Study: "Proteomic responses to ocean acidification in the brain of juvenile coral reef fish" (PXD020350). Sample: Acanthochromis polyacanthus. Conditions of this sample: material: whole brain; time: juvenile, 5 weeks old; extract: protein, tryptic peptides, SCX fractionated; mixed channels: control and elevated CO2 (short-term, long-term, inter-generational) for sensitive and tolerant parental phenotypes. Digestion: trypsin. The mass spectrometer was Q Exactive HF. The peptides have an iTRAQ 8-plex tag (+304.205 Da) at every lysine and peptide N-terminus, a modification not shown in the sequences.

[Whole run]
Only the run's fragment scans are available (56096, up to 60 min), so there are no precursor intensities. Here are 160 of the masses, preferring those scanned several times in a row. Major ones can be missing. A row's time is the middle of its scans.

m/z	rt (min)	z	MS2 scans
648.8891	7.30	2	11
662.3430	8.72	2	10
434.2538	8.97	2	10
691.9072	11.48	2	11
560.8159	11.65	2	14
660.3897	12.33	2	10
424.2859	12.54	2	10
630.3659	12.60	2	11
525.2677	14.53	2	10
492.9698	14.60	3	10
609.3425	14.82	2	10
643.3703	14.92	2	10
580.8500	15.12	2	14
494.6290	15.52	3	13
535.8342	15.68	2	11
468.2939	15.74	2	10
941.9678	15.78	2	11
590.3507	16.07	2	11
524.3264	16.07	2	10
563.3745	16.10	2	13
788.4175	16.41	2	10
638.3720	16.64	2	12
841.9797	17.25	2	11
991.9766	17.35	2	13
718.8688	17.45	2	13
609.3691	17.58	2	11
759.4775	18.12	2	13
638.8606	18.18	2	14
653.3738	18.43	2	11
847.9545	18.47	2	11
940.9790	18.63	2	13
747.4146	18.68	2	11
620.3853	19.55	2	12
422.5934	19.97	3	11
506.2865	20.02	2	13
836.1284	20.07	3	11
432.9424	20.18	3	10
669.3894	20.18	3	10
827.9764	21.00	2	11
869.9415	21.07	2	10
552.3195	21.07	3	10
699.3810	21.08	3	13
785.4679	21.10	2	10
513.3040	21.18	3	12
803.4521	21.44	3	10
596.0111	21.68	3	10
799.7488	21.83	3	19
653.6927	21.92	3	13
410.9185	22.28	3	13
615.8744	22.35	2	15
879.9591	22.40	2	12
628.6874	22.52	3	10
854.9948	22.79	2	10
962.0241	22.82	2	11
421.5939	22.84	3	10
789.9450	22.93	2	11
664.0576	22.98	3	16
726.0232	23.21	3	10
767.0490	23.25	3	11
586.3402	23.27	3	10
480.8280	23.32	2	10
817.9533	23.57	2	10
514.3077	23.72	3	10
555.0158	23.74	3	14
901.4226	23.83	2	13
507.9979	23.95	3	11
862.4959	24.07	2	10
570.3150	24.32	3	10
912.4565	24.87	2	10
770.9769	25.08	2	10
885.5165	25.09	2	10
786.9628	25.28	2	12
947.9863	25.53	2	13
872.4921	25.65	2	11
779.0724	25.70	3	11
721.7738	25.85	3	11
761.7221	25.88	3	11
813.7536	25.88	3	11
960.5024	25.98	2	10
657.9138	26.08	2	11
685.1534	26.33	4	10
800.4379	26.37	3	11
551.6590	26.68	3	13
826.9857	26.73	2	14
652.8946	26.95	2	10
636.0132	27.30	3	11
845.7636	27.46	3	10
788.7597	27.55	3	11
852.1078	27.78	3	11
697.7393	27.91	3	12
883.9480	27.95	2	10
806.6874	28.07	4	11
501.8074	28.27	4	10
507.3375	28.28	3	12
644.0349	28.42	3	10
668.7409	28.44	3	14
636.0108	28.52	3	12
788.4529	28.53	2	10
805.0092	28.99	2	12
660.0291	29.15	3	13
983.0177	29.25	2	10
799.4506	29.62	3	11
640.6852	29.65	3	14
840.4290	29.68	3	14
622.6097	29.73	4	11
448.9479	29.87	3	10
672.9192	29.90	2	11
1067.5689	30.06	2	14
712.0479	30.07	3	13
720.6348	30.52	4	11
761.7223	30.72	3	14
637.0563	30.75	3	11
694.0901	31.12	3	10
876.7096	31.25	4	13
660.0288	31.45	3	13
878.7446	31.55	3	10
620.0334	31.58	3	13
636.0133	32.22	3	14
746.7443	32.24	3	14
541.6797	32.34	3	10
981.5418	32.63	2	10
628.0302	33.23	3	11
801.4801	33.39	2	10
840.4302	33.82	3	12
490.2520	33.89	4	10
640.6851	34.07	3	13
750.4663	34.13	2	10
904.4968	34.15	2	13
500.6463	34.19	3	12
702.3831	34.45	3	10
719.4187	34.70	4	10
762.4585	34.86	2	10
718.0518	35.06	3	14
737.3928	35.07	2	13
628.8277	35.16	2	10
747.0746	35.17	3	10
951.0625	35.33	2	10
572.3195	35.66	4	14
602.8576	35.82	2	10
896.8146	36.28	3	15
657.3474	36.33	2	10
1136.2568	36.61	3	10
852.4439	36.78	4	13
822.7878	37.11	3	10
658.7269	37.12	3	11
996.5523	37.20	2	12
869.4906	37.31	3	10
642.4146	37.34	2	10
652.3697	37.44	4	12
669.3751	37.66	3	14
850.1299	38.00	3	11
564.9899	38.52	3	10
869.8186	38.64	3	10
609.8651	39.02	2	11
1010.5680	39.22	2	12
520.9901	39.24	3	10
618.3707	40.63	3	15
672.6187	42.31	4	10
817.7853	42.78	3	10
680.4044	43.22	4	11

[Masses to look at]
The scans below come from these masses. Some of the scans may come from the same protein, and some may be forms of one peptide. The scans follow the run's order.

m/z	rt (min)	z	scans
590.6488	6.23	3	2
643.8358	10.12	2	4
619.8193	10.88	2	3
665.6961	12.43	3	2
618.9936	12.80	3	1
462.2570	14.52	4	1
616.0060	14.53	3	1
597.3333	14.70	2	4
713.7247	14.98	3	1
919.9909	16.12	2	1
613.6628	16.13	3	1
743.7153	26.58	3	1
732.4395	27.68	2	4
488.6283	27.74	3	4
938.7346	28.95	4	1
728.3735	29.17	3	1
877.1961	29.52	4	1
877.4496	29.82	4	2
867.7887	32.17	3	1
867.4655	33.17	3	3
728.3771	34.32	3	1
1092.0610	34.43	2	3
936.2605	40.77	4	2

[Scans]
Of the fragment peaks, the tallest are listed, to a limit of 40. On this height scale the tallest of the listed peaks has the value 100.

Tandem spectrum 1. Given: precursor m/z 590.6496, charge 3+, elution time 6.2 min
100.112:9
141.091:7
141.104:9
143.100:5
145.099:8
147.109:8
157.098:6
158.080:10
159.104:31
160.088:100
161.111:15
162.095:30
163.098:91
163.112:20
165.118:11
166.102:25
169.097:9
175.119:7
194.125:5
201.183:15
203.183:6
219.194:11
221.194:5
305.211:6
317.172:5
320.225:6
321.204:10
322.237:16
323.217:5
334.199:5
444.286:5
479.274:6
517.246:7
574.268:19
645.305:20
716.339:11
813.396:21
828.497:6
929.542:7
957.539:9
Candidate sequences:
- RPAAQEPAAGGGGGGGR [0.90]
Source protein: Derlin (A0A3Q1H226)
Fragment matches:
175.119	y(1)
517.246	y(7)
574.268	y(8)
645.305	y(9)
716.339	y(10)
813.396	y(11)
828.497	b(5)
957.539	b(6)
479.274	b(6) 2+
929.542	a(6)
305.211	intact tag

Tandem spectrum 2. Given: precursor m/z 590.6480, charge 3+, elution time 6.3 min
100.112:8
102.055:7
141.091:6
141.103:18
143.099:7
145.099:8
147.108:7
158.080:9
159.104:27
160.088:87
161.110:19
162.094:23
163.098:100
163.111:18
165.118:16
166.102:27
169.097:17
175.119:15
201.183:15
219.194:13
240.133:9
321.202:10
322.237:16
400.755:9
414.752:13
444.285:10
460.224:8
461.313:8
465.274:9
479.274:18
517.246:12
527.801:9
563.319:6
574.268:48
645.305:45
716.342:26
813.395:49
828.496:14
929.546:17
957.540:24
The same precursor as scan 1 and at about the same time. The peaks in common include scan 1's b(6), b(6) 2+, y(1), y(7), y(8), y(9), y(10) and y(11).
Candidate sequences:
- RPAAQEPAAGGGGGGGR [0.99]
Source protein: Derlin (A0A3Q1H226)
Fragment matches:
175.119	y(1)
460.224	y(6)
517.246	y(7)
574.268	y(8)
645.305	y(9)
716.342	y(10)
813.395	y(11)
461.313	b(1)
828.496	b(5)
414.752	b(5) 2+
957.540	b(6)
479.274	b(6) 2+
527.801	b(7) 2+
563.319	b(8) 2+
929.546	a(6)
240.133	internal PAA
102.055	Imm-E

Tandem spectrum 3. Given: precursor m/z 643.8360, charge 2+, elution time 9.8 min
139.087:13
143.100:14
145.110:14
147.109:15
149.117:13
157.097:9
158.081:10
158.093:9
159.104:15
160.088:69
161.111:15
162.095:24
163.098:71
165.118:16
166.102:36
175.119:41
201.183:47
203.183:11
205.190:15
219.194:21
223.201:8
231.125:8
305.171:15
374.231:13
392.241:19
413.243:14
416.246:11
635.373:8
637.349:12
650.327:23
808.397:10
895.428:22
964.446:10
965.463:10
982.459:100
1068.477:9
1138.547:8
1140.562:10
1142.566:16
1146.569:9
Candidate sequences:
- SSGTPSSGFR [0.80]
- another sequence or form [0.20]
Source protein: Neurofilament medium chain a (A0A3Q1HS12), if the peptide is right
Fragment matches:
175.119	y(1)
650.327	y(6)
808.397	y(8)
895.428	y(9)
392.241	b(1)
637.349	b(4)
158.093	y(1)-NH3

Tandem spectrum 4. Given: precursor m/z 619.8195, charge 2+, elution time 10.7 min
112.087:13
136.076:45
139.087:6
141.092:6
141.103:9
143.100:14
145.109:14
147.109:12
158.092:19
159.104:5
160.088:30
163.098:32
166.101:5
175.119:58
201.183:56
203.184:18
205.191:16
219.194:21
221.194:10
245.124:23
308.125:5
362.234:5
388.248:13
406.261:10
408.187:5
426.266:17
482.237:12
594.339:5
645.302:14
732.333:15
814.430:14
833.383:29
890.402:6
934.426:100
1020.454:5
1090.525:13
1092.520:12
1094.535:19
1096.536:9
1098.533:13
Candidate sequences:
- TTSYGYSR [0.99]
Source protein: Neurofilament medium chain a (A0A3Q1HS12)
Fragment matches:
175.119	y(1)
482.237	y(4)
645.302	y(5)
732.333	y(6)
833.383	y(7)
406.261	b(1)
594.339	b(3)
814.430	b(5)
158.092	y(1)-NH3
245.124	y(2)-NH3
408.187	y(3)-NH3
308.125	internal SYG
112.087	Imm-R-NH3
136.076	Imm-Y

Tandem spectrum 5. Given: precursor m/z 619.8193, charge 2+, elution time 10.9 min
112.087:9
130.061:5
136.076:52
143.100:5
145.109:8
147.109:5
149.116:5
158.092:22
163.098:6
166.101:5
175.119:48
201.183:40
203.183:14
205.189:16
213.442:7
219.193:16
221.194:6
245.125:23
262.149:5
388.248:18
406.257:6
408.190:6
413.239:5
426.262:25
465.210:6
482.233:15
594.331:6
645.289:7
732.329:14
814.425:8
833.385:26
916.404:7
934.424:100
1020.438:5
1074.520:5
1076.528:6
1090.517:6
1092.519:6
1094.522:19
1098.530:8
The same precursor as scan 4 and at about the same time. Shared peaks include that scan's b(1), b(3), b(5), y(1), y(4), y(5), y(6) and y(7).
Candidate sequences:
- TTSYGYSR [0.99]
Source protein: Neurofilament medium chain a (A0A3Q1HS12)
Fragment matches:
175.119	y(1)
262.149	y(2)
482.233	y(4)
645.289	y(5)
732.329	y(6)
833.385	y(7)
406.257	b(1)
594.331	b(3)
814.425	b(5)
158.092	y(1)-NH3
245.125	y(2)-NH3
408.190	y(3)-NH3
465.210	y(4)-NH3
112.087	Imm-R-NH3
136.076	Imm-Y

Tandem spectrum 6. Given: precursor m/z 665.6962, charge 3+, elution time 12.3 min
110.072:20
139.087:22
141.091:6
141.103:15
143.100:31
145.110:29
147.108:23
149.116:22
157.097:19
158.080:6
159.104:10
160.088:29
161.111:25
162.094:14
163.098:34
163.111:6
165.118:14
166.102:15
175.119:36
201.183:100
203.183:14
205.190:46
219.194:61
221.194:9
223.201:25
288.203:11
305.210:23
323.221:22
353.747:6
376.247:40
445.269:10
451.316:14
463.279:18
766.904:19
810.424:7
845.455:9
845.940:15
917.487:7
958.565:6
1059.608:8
Candidate sequences:
- ASPGSTMTTSYKR [0.90]
Source protein: Neurofilament medium chain a (A0A3Q1HS12)
Fragment matches:
175.119	y(1)
958.565	y(5)
1059.608	y(6)
766.904	y(11) 2+
810.424	y(12) 2+
376.247	b(1)
463.279	b(2)
445.269	b(2)-H2O
305.210	intact tag

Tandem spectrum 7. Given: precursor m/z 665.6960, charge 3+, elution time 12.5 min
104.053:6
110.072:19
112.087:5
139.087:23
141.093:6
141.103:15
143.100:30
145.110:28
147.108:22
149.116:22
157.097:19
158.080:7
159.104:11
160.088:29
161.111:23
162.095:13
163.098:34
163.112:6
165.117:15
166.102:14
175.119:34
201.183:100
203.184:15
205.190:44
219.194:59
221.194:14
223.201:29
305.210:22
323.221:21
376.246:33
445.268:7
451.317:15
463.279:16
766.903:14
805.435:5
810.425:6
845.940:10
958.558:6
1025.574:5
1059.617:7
Same precursor as scan 6 and at about the same time. Shared peaks include that scan's b(1), b(2), y(1), y(5), y(6), y(11) 2+ and y(12) 2+.
Candidate sequences:
- ASPGSTMTTSYKR [0.99]
Source protein: Neurofilament medium chain a (A0A3Q1HS12)
Fragment matches:
175.119	y(1)
958.558	y(5)
1059.617	y(6)
766.903	y(11) 2+
810.425	y(12) 2+
376.246	b(1)
463.279	b(2)
805.435	b(6)
445.268	b(2)-H2O
104.053	Imm-M
112.087	Imm-R-NH3
305.210	intact tag

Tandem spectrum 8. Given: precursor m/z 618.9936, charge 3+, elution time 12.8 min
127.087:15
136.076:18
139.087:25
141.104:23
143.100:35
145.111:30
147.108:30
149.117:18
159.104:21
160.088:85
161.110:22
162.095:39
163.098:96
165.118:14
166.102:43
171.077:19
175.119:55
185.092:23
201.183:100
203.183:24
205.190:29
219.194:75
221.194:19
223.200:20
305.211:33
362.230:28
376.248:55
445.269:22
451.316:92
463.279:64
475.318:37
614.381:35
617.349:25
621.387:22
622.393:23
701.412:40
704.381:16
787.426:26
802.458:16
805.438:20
Relative to scan 7, the neutral mass is about 140.11 Da lighter. Shared peaks include scan 7's b(1), b(2) and b(6).
Candidate sequences:
- ASPGSTM(ox)TTSYK [0.99]
Source protein: Neurofilament medium chain a (A0A3Q1HS12)
Fragment matches:
451.316	y(1)
614.381	y(2)
701.412	y(3)
802.458	y(4)
376.248	b(1)
463.279	b(2)
617.349	b(4)
704.381	b(5)
805.438	b(6)
445.269	b(2)-H2O
787.426	b(6)-H2O
136.076	Imm-Y
305.211	intact tag

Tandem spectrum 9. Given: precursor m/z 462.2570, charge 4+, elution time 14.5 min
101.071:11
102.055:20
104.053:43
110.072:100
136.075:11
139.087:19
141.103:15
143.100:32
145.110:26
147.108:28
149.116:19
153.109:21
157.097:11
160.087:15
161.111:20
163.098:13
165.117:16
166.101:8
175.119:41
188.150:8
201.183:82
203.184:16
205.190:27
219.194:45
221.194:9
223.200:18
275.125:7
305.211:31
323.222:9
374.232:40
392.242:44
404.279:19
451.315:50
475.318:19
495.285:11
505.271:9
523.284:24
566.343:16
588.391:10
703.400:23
Candidate sequences:
- SMLEQIHHDK [0.99]
Source protein: Neurofilament medium chain a (A0A3Q1HS12)
Fragment matches:
451.315	y(1)
566.343	y(2)
703.400	y(3)
392.242	b(1)
523.284	b(2)
505.271	b(2)-H2O
495.285	a(2)
101.071	Imm-Q
102.055	Imm-E
104.053	Imm-M
110.072	Imm-H
305.211	intact tag

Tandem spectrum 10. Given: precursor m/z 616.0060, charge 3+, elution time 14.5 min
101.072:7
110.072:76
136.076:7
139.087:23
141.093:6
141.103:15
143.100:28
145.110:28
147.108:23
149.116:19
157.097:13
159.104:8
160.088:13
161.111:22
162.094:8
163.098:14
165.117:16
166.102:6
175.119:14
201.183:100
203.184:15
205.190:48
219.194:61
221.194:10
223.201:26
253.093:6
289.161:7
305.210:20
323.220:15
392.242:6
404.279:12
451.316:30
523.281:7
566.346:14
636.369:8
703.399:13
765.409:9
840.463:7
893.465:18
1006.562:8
The same neutral mass as scan 9, in a different charge state and at about the same time. Recurring here: that scan's b(1), b(2), y(1), y(2) and y(3).
Candidate sequences:
- SMLEQIHHDK [0.99]
Source protein: Neurofilament medium chain a (A0A3Q1HS12)
Fragment matches:
451.316	y(1)
566.346	y(2)
703.399	y(3)
840.463	y(4)
392.242	b(1)
523.281	b(2)
636.369	b(3)
765.409	b(4)
893.465	b(5)
1006.562	b(6)
101.072	Imm-Q
110.072	Imm-H
305.210	intact tag

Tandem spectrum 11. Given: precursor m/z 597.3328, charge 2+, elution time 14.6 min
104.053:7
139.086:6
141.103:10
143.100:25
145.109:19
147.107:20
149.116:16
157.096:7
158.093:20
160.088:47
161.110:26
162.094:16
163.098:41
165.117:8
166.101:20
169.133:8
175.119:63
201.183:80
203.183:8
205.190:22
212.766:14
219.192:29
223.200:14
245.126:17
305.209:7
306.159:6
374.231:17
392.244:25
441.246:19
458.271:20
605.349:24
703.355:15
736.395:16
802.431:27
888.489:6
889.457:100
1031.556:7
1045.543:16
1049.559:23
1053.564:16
Candidate sequences:
- SVNMPVSR [0.99]
Source protein: Neurofilament medium chain a (A0A3Q1HS12)
Fragment matches:
175.119	y(1)
458.271	y(4)
703.355	y(6)
802.431	y(7)
392.244	b(1)
605.349	b(3)
736.395	b(4)
158.093	y(1)-NH3
245.126	y(2)-NH3
441.246	y(4)-NH3
104.053	Imm-M

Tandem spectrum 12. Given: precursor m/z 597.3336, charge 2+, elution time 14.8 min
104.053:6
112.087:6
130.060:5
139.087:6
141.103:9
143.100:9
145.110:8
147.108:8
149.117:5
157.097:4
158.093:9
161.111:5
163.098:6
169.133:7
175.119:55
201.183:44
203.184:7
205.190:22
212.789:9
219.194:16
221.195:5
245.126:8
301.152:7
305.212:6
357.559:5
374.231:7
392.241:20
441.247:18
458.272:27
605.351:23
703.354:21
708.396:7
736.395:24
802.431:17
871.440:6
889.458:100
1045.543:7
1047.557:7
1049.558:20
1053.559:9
The same precursor as scan 11 and at about the same time. Shared peaks include scan 11's b(1), b(3), b(4), y(1), y(4), y(6) and y(7).
Candidate sequences:
- SVNMPVSR [0.99]
Source protein: Neurofilament medium chain a (A0A3Q1HS12)
Fragment matches:
175.119	y(1)
458.272	y(4)
703.354	y(6)
802.431	y(7)
392.241	b(1)
605.351	b(3)
736.395	b(4)
158.093	y(1)-NH3
245.126	y(2)-NH3
441.247	y(4)-NH3
708.396	a(4)
104.053	Imm-M
112.087	Imm-R-NH3
305.212	intact tag

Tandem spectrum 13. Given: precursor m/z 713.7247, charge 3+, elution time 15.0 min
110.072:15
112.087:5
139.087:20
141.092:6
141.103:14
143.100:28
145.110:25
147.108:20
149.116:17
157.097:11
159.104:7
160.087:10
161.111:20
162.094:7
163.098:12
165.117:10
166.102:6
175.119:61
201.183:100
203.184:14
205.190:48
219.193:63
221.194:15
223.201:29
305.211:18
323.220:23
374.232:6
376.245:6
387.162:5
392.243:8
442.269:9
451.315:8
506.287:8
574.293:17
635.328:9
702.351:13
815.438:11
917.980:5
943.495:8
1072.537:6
Candidate sequences:
- SNEKEQLQGLNDR [0.99]
Source protein: Neurofilament medium chain a (A0A3Q1HS12)
Fragment matches:
175.119	y(1)
574.293	y(5)
702.351	y(6)
815.438	y(7)
943.495	y(8)
1072.537	y(9)
392.243	b(1)
506.287	b(2)
635.328	b(3)
387.162	y(3)-NH3
112.087	Imm-R-NH3
305.211	intact tag

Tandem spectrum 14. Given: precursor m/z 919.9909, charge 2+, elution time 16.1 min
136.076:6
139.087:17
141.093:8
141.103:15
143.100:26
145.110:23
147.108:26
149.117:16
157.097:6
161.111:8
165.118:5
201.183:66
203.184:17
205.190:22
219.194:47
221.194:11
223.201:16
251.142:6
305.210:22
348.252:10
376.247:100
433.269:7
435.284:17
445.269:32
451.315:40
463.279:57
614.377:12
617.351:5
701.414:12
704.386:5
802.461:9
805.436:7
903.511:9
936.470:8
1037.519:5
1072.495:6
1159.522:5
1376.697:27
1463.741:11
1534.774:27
Against scan 8, the neutral mass is about 15.99 Da lighter. Shared peaks include that scan's b(2), b(4), b(5), b(6), y(1), y(2), y(3) and y(4).
Candidate sequences:
- ASPGSTMTTSYK [0.99]
Source protein: Neurofilament medium chain a (A0A3Q1HS12)
Fragment matches:
451.315	y(1)
614.377	y(2)
701.414	y(3)
802.461	y(4)
903.511	y(5)
1376.697	y(10)
1463.741	y(11)
376.247	b(1)
463.279	b(2)
617.351	b(4)
704.386	b(5)
805.436	b(6)
936.470	b(7)
1037.519	b(8)
445.269	b(2)-H2O
348.252	a(1)
435.284	a(2)
136.076	Imm-Y
305.210	intact tag

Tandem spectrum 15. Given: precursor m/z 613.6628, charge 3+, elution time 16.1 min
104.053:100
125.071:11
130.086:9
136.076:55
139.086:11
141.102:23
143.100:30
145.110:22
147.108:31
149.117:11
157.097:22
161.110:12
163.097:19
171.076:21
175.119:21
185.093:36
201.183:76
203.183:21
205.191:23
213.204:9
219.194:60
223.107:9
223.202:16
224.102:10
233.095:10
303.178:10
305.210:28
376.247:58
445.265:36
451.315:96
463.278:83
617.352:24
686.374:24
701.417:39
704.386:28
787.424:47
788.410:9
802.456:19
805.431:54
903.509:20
The same neutral mass as scan 14, in a different charge state and at about the same time. Recurring here: that scan's b(1), b(2), b(4), b(5), b(6), y(1), y(4) and y(5).
Candidate sequences:
- ASPGSTMTTSYK [0.99]
Source protein: Neurofilament medium chain a (A0A3Q1HS12)
Fragment matches:
451.315	y(1)
802.456	y(4)
903.509	y(5)
376.247	b(1)
463.278	b(2)
617.352	b(4)
704.386	b(5)
805.431	b(6)
445.265	b(2)-H2O
686.374	b(5)-H2O
787.424	b(6)-H2O
157.097	internal SP-CO
185.093	internal SP
233.095	internal TM
104.053	Imm-M
136.076	Imm-Y
305.210	intact tag

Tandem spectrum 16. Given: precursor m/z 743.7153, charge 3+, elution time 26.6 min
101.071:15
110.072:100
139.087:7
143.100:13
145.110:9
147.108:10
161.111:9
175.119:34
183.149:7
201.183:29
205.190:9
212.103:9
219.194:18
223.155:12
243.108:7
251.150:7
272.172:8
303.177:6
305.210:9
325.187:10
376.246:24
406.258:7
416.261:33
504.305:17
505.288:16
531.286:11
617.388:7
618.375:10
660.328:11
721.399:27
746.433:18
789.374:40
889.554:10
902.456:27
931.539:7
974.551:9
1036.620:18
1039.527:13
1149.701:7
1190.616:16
Candidate sequences:
- AQ(deam)IQLDTDHIEEDIQR [0.55]
- AQIQ(deam)LDTDHIEEDIQR [0.40]
Source protein: Neurofilament medium chain a (A0A3Q1HS12)
Fragment matches for the first candidate:
175.119	y(1)
303.177	y(2)
416.261	y(3)
531.286	y(4)
660.328	y(5)
789.374	y(6)
902.456	y(7)
1039.527	y(8)
376.246	b(1)
505.288	b(2)
618.375	b(3)
746.433	b(4)
974.551	b(6)
1190.616	b(8)
223.155	internal HI-CO
251.150	internal HI
101.071	Imm-Q
110.072	Imm-H
305.210	intact tag

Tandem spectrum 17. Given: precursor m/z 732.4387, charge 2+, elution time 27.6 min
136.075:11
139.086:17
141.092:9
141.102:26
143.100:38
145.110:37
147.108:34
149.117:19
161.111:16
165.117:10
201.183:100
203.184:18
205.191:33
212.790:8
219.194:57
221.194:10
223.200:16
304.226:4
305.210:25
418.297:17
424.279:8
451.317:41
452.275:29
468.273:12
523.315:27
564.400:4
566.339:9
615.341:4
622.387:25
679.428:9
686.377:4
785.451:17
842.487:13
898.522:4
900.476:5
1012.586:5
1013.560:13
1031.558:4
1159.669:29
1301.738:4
Candidate sequences:
- FAVYIDK [0.99]
Source protein: Neurofilament medium chain a (A0A3Q1HS12)
Fragment matches:
451.317	y(1)
566.339	y(2)
679.428	y(3)
842.487	y(4)
1012.586	y(6)
452.275	b(1)
523.315	b(2)
622.387	b(3)
785.451	b(4)
898.522	b(5)
1013.560	b(6)
424.279	a(1)
136.075	Imm-Y
305.210	intact tag

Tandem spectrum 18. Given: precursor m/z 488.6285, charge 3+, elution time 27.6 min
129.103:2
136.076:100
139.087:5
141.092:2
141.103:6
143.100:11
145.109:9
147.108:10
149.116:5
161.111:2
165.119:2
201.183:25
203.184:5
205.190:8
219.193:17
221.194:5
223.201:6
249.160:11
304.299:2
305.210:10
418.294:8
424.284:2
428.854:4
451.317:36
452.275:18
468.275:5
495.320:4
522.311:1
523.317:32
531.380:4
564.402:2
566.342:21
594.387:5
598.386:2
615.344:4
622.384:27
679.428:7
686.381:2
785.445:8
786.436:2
The same neutral mass as scan 17, at another charge and at about the same time. The peaks in common include scan 17's b(1), b(2), b(3), b(4), y(1), y(2) and y(3).
Candidate sequences:
- FAVYIDK [0.99]
Source protein: Neurofilament medium chain a (A0A3Q1HS12)
Fragment matches:
451.317	y(1)
566.342	y(2)
679.428	y(3)
452.275	b(1)
523.317	b(2)
622.384	b(3)
785.445	b(4)
424.284	a(1)
495.320	a(2)
594.387	a(3)
136.076	Imm-Y
305.210	intact tag

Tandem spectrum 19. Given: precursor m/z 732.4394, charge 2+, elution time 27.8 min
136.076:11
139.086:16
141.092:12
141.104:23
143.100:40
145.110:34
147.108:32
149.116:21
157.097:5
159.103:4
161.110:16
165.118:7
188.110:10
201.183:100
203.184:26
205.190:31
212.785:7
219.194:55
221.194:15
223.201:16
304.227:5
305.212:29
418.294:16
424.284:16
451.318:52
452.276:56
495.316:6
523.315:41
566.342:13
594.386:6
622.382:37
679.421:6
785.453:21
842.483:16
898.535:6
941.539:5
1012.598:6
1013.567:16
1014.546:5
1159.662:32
The same neutral mass as scan 18, at another charge and at about the same time. Recurring here: that scan's b(1), b(2), b(3), b(4), y(1), y(2) and y(3).
Candidate sequences:
- FAVYIDK [0.99]
Source protein: Neurofilament medium chain a (A0A3Q1HS12)
Fragment matches:
451.318	y(1)
566.342	y(2)
679.421	y(3)
842.483	y(4)
1012.598	y(6)
452.276	b(1)
523.315	b(2)
622.382	b(3)
785.453	b(4)
898.535	b(5)
1013.567	b(6)
424.284	a(1)
495.316	a(2)
594.386	a(3)
136.076	Imm-Y
305.212	intact tag

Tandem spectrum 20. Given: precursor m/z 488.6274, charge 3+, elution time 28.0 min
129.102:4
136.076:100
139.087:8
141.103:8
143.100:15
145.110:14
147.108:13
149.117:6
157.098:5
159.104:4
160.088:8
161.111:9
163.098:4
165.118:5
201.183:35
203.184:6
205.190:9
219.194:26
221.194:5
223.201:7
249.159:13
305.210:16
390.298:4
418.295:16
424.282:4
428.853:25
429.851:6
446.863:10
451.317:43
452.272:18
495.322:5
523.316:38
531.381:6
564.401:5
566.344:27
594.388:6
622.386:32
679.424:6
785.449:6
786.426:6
The same neutral mass as scan 17, at another charge and at about the same time. The peaks in common include that scan's b(1), b(2), b(3), b(4), y(1), y(2) and y(3).
Candidate sequences:
- FAVYIDK [0.99]
Source protein: Neurofilament medium chain a (A0A3Q1HS12)
Fragment matches:
451.317	y(1)
566.344	y(2)
679.424	y(3)
452.272	b(1)
523.316	b(2)
622.386	b(3)
785.449	b(4)
424.282	a(1)
495.322	a(2)
594.388	a(3)
136.076	Imm-Y
305.210	intact tag

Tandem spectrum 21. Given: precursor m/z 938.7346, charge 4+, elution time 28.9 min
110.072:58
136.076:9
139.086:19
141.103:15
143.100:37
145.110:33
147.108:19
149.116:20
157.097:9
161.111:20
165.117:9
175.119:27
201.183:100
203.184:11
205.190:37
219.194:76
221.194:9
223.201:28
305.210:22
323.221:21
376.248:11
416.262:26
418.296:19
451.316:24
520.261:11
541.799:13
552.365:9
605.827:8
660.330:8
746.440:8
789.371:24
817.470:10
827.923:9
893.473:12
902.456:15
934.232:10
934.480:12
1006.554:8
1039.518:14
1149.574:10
Candidate sequences:
- SMLEQIHHDKAQIQLDTDHIEEDIQR at M+1 [0.50]
- SMLEQIHHDKAQ(deam)IQLDTDHIEEDIQR [0.20]
- SMLEQIHHDKAQIQ(deam)LDTDHIEEDIQR [0.20]
Source protein: Neurofilament medium chain a (A0A3Q1HS12)
Fragment matches for the first candidate:
175.119	y(1)
416.262	y(3)
660.330	y(5)
789.371	y(6)
902.456	y(7)
1039.518	y(8)
520.261	y(8) 2+
893.473	b(5)
1006.554	b(6)
934.232	parent-NH3 4+
110.072	Imm-H
305.210	intact tag
934.480	parent-NH3 4+ isotope

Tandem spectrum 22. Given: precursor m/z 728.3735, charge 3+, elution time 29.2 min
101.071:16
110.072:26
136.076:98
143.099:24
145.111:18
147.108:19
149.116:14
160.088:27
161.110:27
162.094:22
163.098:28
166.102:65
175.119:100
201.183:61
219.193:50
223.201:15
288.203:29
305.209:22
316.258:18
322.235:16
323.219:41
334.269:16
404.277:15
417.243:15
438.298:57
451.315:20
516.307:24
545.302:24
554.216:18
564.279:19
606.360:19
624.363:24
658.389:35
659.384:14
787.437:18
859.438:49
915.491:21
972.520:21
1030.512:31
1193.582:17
Candidate sequences:
- TQLDDLYDQELQELR [0.99]
Source protein: Neurofilament medium chain a (A0A3Q1HS12)
Fragment matches:
175.119	y(1)
288.203	y(2)
417.243	y(3)
545.302	y(4)
658.389	y(5)
787.437	y(6)
915.491	y(7)
1030.512	y(8)
1193.582	y(9)
516.307	b(2)-H2O
859.438	b(5)-H2O
972.520	b(6)-H2O
101.071	Imm-Q
136.076	Imm-Y

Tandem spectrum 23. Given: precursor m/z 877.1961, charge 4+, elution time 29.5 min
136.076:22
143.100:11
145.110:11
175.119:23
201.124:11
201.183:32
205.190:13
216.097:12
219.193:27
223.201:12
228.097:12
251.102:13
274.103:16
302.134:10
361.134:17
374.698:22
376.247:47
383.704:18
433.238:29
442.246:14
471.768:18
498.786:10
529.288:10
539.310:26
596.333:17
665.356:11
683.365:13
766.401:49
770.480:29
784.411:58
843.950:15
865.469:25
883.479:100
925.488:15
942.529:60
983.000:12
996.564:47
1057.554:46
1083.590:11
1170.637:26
Candidate sequences:
- AYGSTVLSSADSVDYSQTSILNGDYKR [0.90]
Source protein: Neurofilament medium chain a (A0A3Q1HS12)
Fragment matches:
175.119	y(1)
770.480	y(3)
942.529	y(5)
471.768	y(5) 2+
376.247	b(1)
539.310	b(2)
596.333	b(3)
683.365	b(4)
784.411	b(5)
883.479	b(6)
996.564	b(7)
1083.590	b(8)
1170.637	b(9)
665.356	b(4)-H2O
766.401	b(5)-H2O
865.469	b(6)-H2O
201.124	internal TV
216.097	internal SQ
251.102	internal YS
274.103	internal SAD
302.134	internal DSV
361.134	internal SSAD
136.076	Imm-Y

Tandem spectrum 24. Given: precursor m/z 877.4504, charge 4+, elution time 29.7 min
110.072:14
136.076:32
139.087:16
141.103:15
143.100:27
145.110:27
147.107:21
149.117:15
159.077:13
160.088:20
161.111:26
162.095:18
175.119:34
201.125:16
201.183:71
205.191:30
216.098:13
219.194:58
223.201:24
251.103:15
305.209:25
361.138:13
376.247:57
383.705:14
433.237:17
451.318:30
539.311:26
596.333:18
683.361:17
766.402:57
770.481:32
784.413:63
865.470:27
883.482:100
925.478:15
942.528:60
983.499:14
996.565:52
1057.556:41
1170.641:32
Compared with scan 23, this peptide measures about 1.02 Da heavier. Recurring here: scan 23's b(3), b(4), b(5), b(6), b(7), y(1), y(3) and y(5).
Candidate sequences:
- AYGSTVLSSADSVDYSQTSILN(deam)GDYKR [0.99]
Source protein: Neurofilament medium chain a (A0A3Q1HS12)
Fragment matches:
175.119	y(1)
770.481	y(3)
942.528	y(5)
1057.556	y(6)
925.478	y(13) 2+
376.247	b(1)
539.311	b(2)
596.333	b(3)
683.361	b(4)
784.413	b(5)
883.482	b(6)
996.565	b(7)
766.402	b(5)-H2O
865.470	b(6)-H2O
159.077	internal SA
201.125	internal TV
216.098	internal SQ
251.103	internal YS
361.138	internal SSAD
136.076	Imm-Y
305.209	intact tag

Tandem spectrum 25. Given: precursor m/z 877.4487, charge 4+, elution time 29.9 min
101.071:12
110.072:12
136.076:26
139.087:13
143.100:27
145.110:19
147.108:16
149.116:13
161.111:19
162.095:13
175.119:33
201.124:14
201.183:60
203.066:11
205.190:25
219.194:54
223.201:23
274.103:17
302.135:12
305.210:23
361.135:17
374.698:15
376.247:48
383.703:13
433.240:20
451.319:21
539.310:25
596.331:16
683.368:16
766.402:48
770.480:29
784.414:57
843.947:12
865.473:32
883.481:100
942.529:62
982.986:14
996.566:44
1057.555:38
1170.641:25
The same precursor as scan 24 and at about the same time. Shared peaks include that scan's b(4), b(5), b(6), b(7), y(1), y(3), y(5) and y(6).
Candidate sequences:
- AYGSTVLSSADSVDYSQTSILN(deam)GDYKR [0.99]
Source protein: Neurofilament medium chain a (A0A3Q1HS12)
Fragment matches:
175.119	y(1)
770.480	y(3)
942.529	y(5)
1057.555	y(6)
843.947	y(12) 2+
982.986	y(14) 2+
376.247	b(1)
539.310	b(2)
596.331	b(3)
683.368	b(4)
784.414	b(5)
883.481	b(6)
996.566	b(7)
1170.641	b(9)
766.402	b(5)-H2O
865.473	b(6)-H2O
201.124	internal TV
203.066	internal DS
274.103	internal SAD
302.135	internal DSV
361.135	internal SSAD
101.071	Imm-Q
136.076	Imm-Y
305.210	intact tag

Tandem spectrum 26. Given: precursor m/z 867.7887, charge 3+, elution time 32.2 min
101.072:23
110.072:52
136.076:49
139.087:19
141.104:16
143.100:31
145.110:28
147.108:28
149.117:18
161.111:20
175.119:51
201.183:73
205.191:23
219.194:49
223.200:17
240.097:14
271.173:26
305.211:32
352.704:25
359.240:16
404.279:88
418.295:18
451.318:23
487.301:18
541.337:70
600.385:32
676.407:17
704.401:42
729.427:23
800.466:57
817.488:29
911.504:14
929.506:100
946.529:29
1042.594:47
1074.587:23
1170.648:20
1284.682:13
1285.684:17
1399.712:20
Candidate sequences:
- VHYLEQQNN(deam)QIEAEIQALR [0.50]
- VHYLEQQN(deam)NQIEAEIQALR [0.45]
Source protein: Neurofilament medium chain a (A0A3Q1HS12)
Fragment matches for the first candidate:
175.119	y(1)
359.240	y(3)
487.301	y(4)
600.385	y(5)
729.427	y(6)
800.466	y(7)
929.506	y(8)
1042.594	y(9)
1170.648	y(10)
1285.684	y(11)
1399.712	y(12)
404.279	b(1)
541.337	b(2)
271.173	b(2) 2+
704.401	b(3)
352.704	b(3) 2+
817.488	b(4)
946.529	b(5)
1074.587	b(6)
911.504	y(8)-H2O
676.407	a(3)
101.072	Imm-Q
110.072	Imm-H
136.076	Imm-Y
305.211	intact tag

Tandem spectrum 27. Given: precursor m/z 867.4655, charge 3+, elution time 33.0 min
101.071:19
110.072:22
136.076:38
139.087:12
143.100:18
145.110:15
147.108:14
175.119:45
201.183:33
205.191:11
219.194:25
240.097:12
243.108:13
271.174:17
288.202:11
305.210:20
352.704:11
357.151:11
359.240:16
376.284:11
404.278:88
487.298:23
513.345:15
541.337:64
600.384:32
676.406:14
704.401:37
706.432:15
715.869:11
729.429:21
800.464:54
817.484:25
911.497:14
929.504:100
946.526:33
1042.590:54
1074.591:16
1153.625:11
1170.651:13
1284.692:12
Candidate sequences:
- VHYLEQQNNQIEAEIQALR [0.99]
Source protein: Neurofilament medium chain a (A0A3Q1HS12)
Fragment matches:
175.119	y(1)
288.202	y(2)
359.240	y(3)
487.298	y(4)
600.384	y(5)
729.429	y(6)
800.464	y(7)
929.504	y(8)
1042.590	y(9)
1170.651	y(10)
1284.692	y(11)
404.278	b(1)
541.337	b(2)
271.174	b(2) 2+
704.401	b(3)
352.704	b(3) 2+
817.484	b(4)
946.526	b(5)
1074.591	b(6)
715.869	b(9) 2+
911.497	y(8)-H2O
1153.625	y(10)-NH3
376.284	a(1)
513.345	a(2)
676.406	a(3)
243.108	internal QN
357.151	internal QNN
101.071	Imm-Q
110.072	Imm-H
136.076	Imm-Y

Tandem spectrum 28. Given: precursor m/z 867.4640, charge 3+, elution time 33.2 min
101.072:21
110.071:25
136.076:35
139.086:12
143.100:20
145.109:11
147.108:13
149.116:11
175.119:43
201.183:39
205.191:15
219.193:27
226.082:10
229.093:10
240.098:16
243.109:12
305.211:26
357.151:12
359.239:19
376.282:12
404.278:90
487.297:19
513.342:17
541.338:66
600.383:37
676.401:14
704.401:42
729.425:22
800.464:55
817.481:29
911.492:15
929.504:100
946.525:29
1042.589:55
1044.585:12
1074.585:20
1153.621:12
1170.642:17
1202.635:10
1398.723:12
The same precursor as scan 27 and at about the same time. The peaks in common include scan 27's y(3), y(4), y(5), y(6), y(7), y(8), y(9) and y(10).
Candidate sequences:
- VHYLEQQNNQIEAEIQALR [0.99]
Source protein: Neurofilament medium chain a (A0A3Q1HS12)
Fragment matches:
175.119	y(1)
359.239	y(3)
487.297	y(4)
600.383	y(5)
729.425	y(6)
800.464	y(7)
929.504	y(8)
1042.589	y(9)
1170.642	y(10)
1398.723	y(12)
404.278	b(1)
541.338	b(2)
704.401	b(3)
817.481	b(4)
946.525	b(5)
1074.585	b(6)
1202.635	b(7)
911.492	y(8)-H2O
1153.621	y(10)-NH3
376.282	a(1)
513.342	a(2)
676.401	a(3)
229.093	internal NN
243.109	internal QN
357.151	internal QNN
101.072	Imm-Q
110.071	Imm-H
136.076	Imm-Y
305.211	intact tag

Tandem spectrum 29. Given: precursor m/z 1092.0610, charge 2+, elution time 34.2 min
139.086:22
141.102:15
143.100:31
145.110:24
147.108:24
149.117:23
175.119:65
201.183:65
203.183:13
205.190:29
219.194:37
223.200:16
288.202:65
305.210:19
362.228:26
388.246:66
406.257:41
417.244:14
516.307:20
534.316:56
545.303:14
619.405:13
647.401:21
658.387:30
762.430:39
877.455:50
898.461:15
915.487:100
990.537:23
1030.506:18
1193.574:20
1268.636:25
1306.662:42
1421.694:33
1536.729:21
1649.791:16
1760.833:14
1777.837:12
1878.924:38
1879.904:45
The same neutral mass as scan 22, at another charge, but 5 min later. Shared peaks include that scan's y(1), y(2), y(3), y(4), y(5), y(7), y(8) and y(9).
Candidate sequences:
- TQLDDLYDQELQELR [0.99]
Source protein: Neurofilament medium chain a (A0A3Q1HS12)
Fragment matches:
175.119	y(1)
288.202	y(2)
417.244	y(3)
545.303	y(4)
658.387	y(5)
915.487	y(7)
1030.506	y(8)
1193.574	y(9)
1306.662	y(10)
1421.694	y(11)
1536.729	y(12)
1649.791	y(13)
1777.837	y(14)
406.257	b(1)
534.316	b(2)
647.401	b(3)
762.430	b(4)
877.455	b(5)
990.537	b(6)
1268.636	b(8)
898.461	y(7)-NH3
1760.833	y(14)-NH3
516.307	b(2)-H2O
619.405	a(3)
305.210	intact tag

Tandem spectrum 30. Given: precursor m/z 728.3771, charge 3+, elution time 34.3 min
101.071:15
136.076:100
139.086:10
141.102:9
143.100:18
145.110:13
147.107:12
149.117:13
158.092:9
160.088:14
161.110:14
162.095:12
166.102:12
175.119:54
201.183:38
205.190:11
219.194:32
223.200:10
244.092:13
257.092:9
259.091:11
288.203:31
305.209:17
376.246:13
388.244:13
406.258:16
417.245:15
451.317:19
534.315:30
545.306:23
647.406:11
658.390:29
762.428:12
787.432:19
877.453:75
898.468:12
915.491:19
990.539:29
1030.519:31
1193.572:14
The same neutral mass as scan 29, in a different charge state and at about the same time. The peaks in common include that scan's y(1), y(2), y(3), y(4), y(5), y(7), y(8) and y(9).
Candidate sequences:
- TQLDDLYDQELQELR [0.99]
Source protein: Neurofilament medium chain a (A0A3Q1HS12)
Fragment matches:
175.119	y(1)
288.203	y(2)
417.245	y(3)
545.306	y(4)
658.390	y(5)
787.432	y(6)
915.491	y(7)
1030.519	y(8)
1193.572	y(9)
406.258	b(1)
534.315	b(2)
647.406	b(3)
762.428	b(4)
877.453	b(5)
990.539	b(6)
158.092	y(1)-NH3
898.468	y(7)-NH3
244.092	internal DQ
101.071	Imm-Q
136.076	Imm-Y

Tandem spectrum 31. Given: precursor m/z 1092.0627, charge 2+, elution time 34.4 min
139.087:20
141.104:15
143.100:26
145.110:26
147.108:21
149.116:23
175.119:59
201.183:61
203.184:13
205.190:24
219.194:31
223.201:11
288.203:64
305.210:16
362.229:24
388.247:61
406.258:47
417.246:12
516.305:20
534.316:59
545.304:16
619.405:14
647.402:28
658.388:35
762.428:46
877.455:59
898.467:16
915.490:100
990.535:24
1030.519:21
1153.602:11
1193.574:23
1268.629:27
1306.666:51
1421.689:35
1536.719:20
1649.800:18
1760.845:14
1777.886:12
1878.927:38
Same neutral mass as scan 30, at another charge and at about the same time. Recurring here: scan 30's y(1), y(2), y(3), y(4), y(5), y(7), y(8) and y(9).
Candidate sequences:
- TQLDDLYDQELQELR [0.99]
Source protein: Neurofilament medium chain a (A0A3Q1HS12)
Fragment matches:
175.119	y(1)
288.203	y(2)
417.246	y(3)
545.304	y(4)
658.388	y(5)
915.490	y(7)
1030.519	y(8)
1193.574	y(9)
1306.666	y(10)
1421.689	y(11)
1536.719	y(12)
1649.800	y(13)
406.258	b(1)
534.316	b(2)
647.402	b(3)
762.428	b(4)
877.455	b(5)
990.535	b(6)
1153.602	b(7)
1268.629	b(8)
898.467	y(7)-NH3
1760.845	y(14)-NH3
516.305	b(2)-H2O
619.405	a(3)
305.210	intact tag

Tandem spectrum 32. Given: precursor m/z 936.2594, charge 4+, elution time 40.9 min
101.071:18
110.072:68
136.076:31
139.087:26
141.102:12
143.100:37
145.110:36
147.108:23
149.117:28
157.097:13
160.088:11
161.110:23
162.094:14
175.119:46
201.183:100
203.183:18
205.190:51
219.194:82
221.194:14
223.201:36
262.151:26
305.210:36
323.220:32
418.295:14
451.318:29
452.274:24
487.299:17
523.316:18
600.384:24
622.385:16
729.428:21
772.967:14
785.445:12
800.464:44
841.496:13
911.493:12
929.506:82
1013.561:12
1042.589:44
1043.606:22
Candidate sequences:
- FAVYIDKVHYLEQQNNQIEAEIQALR at M+1 [0.65]
- FAVYIDKVHYLEQQN(deam)NQIEAEIQALR [0.10]
- FAVYIDKVHYLEQQNN(deam)QIEAEIQALR [0.10]
- another sequence or form [0.15]
Source protein: Neurofilament medium chain a (A0A3Q1HS12)
Fragment matches for the first candidate:
175.119	y(1)
487.299	y(4)
600.384	y(5)
729.428	y(6)
800.464	y(7)
929.506	y(8)
1042.589	y(9)
452.274	b(1)
523.316	b(2)
622.385	b(3)
785.445	b(4)
1013.561	b(6)
772.967	b(8) 2+
841.496	b(9) 2+
911.493	y(8)-H2O
101.071	Imm-Q
110.072	Imm-H
136.076	Imm-Y

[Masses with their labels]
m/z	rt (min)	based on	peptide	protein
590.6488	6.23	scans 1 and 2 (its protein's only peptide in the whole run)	RPAAQEPAAGGGGGGGR	Derlin (A0A3Q1H226) (rests on one peptide)
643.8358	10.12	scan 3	SSGTPSSGFR (uncertain)	Neurofilament medium chain a (A0A3Q1HS12), if the peptide is right
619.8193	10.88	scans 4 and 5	TTSYGYSR	Neurofilament medium chain a (A0A3Q1HS12)
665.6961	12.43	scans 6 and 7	ASPGSTMTTSYKR	Neurofilament medium chain a (A0A3Q1HS12)
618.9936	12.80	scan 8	ASPGSTM(ox)TTSYK	Neurofilament medium chain a (A0A3Q1HS12)
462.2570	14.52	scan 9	SMLEQIHHDK	Neurofilament medium chain a (A0A3Q1HS12)
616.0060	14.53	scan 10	SMLEQIHHDK	Neurofilament medium chain a (A0A3Q1HS12)
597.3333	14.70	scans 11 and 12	SVNMPVSR	Neurofilament medium chain a (A0A3Q1HS12)
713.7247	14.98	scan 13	SNEKEQLQGLNDR	Neurofilament medium chain a (A0A3Q1HS12)
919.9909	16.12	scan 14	ASPGSTMTTSYK	Neurofilament medium chain a (A0A3Q1HS12)
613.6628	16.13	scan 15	ASPGSTMTTSYK	Neurofilament medium chain a (A0A3Q1HS12)
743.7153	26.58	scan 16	AQ(deam)IQLDTDHIEEDIQR (site uncertain)	Neurofilament medium chain a (A0A3Q1HS12)
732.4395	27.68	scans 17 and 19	FAVYIDK	Neurofilament medium chain a (A0A3Q1HS12)
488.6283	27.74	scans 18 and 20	FAVYIDK	Neurofilament medium chain a (A0A3Q1HS12)
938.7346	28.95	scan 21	SMLEQIHHDKAQIQLDTDHIEEDIQR at M+1 (uncertain)	Neurofilament medium chain a (A0A3Q1HS12)
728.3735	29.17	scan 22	TQLDDLYDQELQELR	Neurofilament medium chain a (A0A3Q1HS12)
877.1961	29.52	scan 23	AYGSTVLSSADSVDYSQTSILNGDYKR	Neurofilament medium chain a (A0A3Q1HS12)
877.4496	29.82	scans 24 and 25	AYGSTVLSSADSVDYSQTSILN(deam)GDYKR	Neurofilament medium chain a (A0A3Q1HS12)
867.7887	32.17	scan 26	VHYLEQQNN(deam)QIEAEIQALR (site uncertain)	Neurofilament medium chain a (A0A3Q1HS12)
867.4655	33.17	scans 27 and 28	VHYLEQQNNQIEAEIQALR	Neurofilament medium chain a (A0A3Q1HS12)
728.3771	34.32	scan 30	TQLDDLYDQELQELR	Neurofilament medium chain a (A0A3Q1HS12)
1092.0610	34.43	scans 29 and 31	TQLDDLYDQELQELR	Neurofilament medium chain a (A0A3Q1HS12)
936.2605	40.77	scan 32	FAVYIDKVHYLEQQNNQIEAEIQALR at M+1 (uncertain)	Neurofilament medium chain a (A0A3Q1HS12)

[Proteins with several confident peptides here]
- Scans 4, 5, 6, 7, 8, 9, 10, 11, 12, 13, 14, 15, 16, 17, 18, 19, 20, 21, 22, 23, 24, 25, 26, 27, 28, 29, 30, 31 and 32: 13 peptides of Neurofilament medium chain a (A0A3Q1HS12). These scans cover residues 20-27, 44-130 and 137-177 of its 908 residues. Scan 3 may belong here too.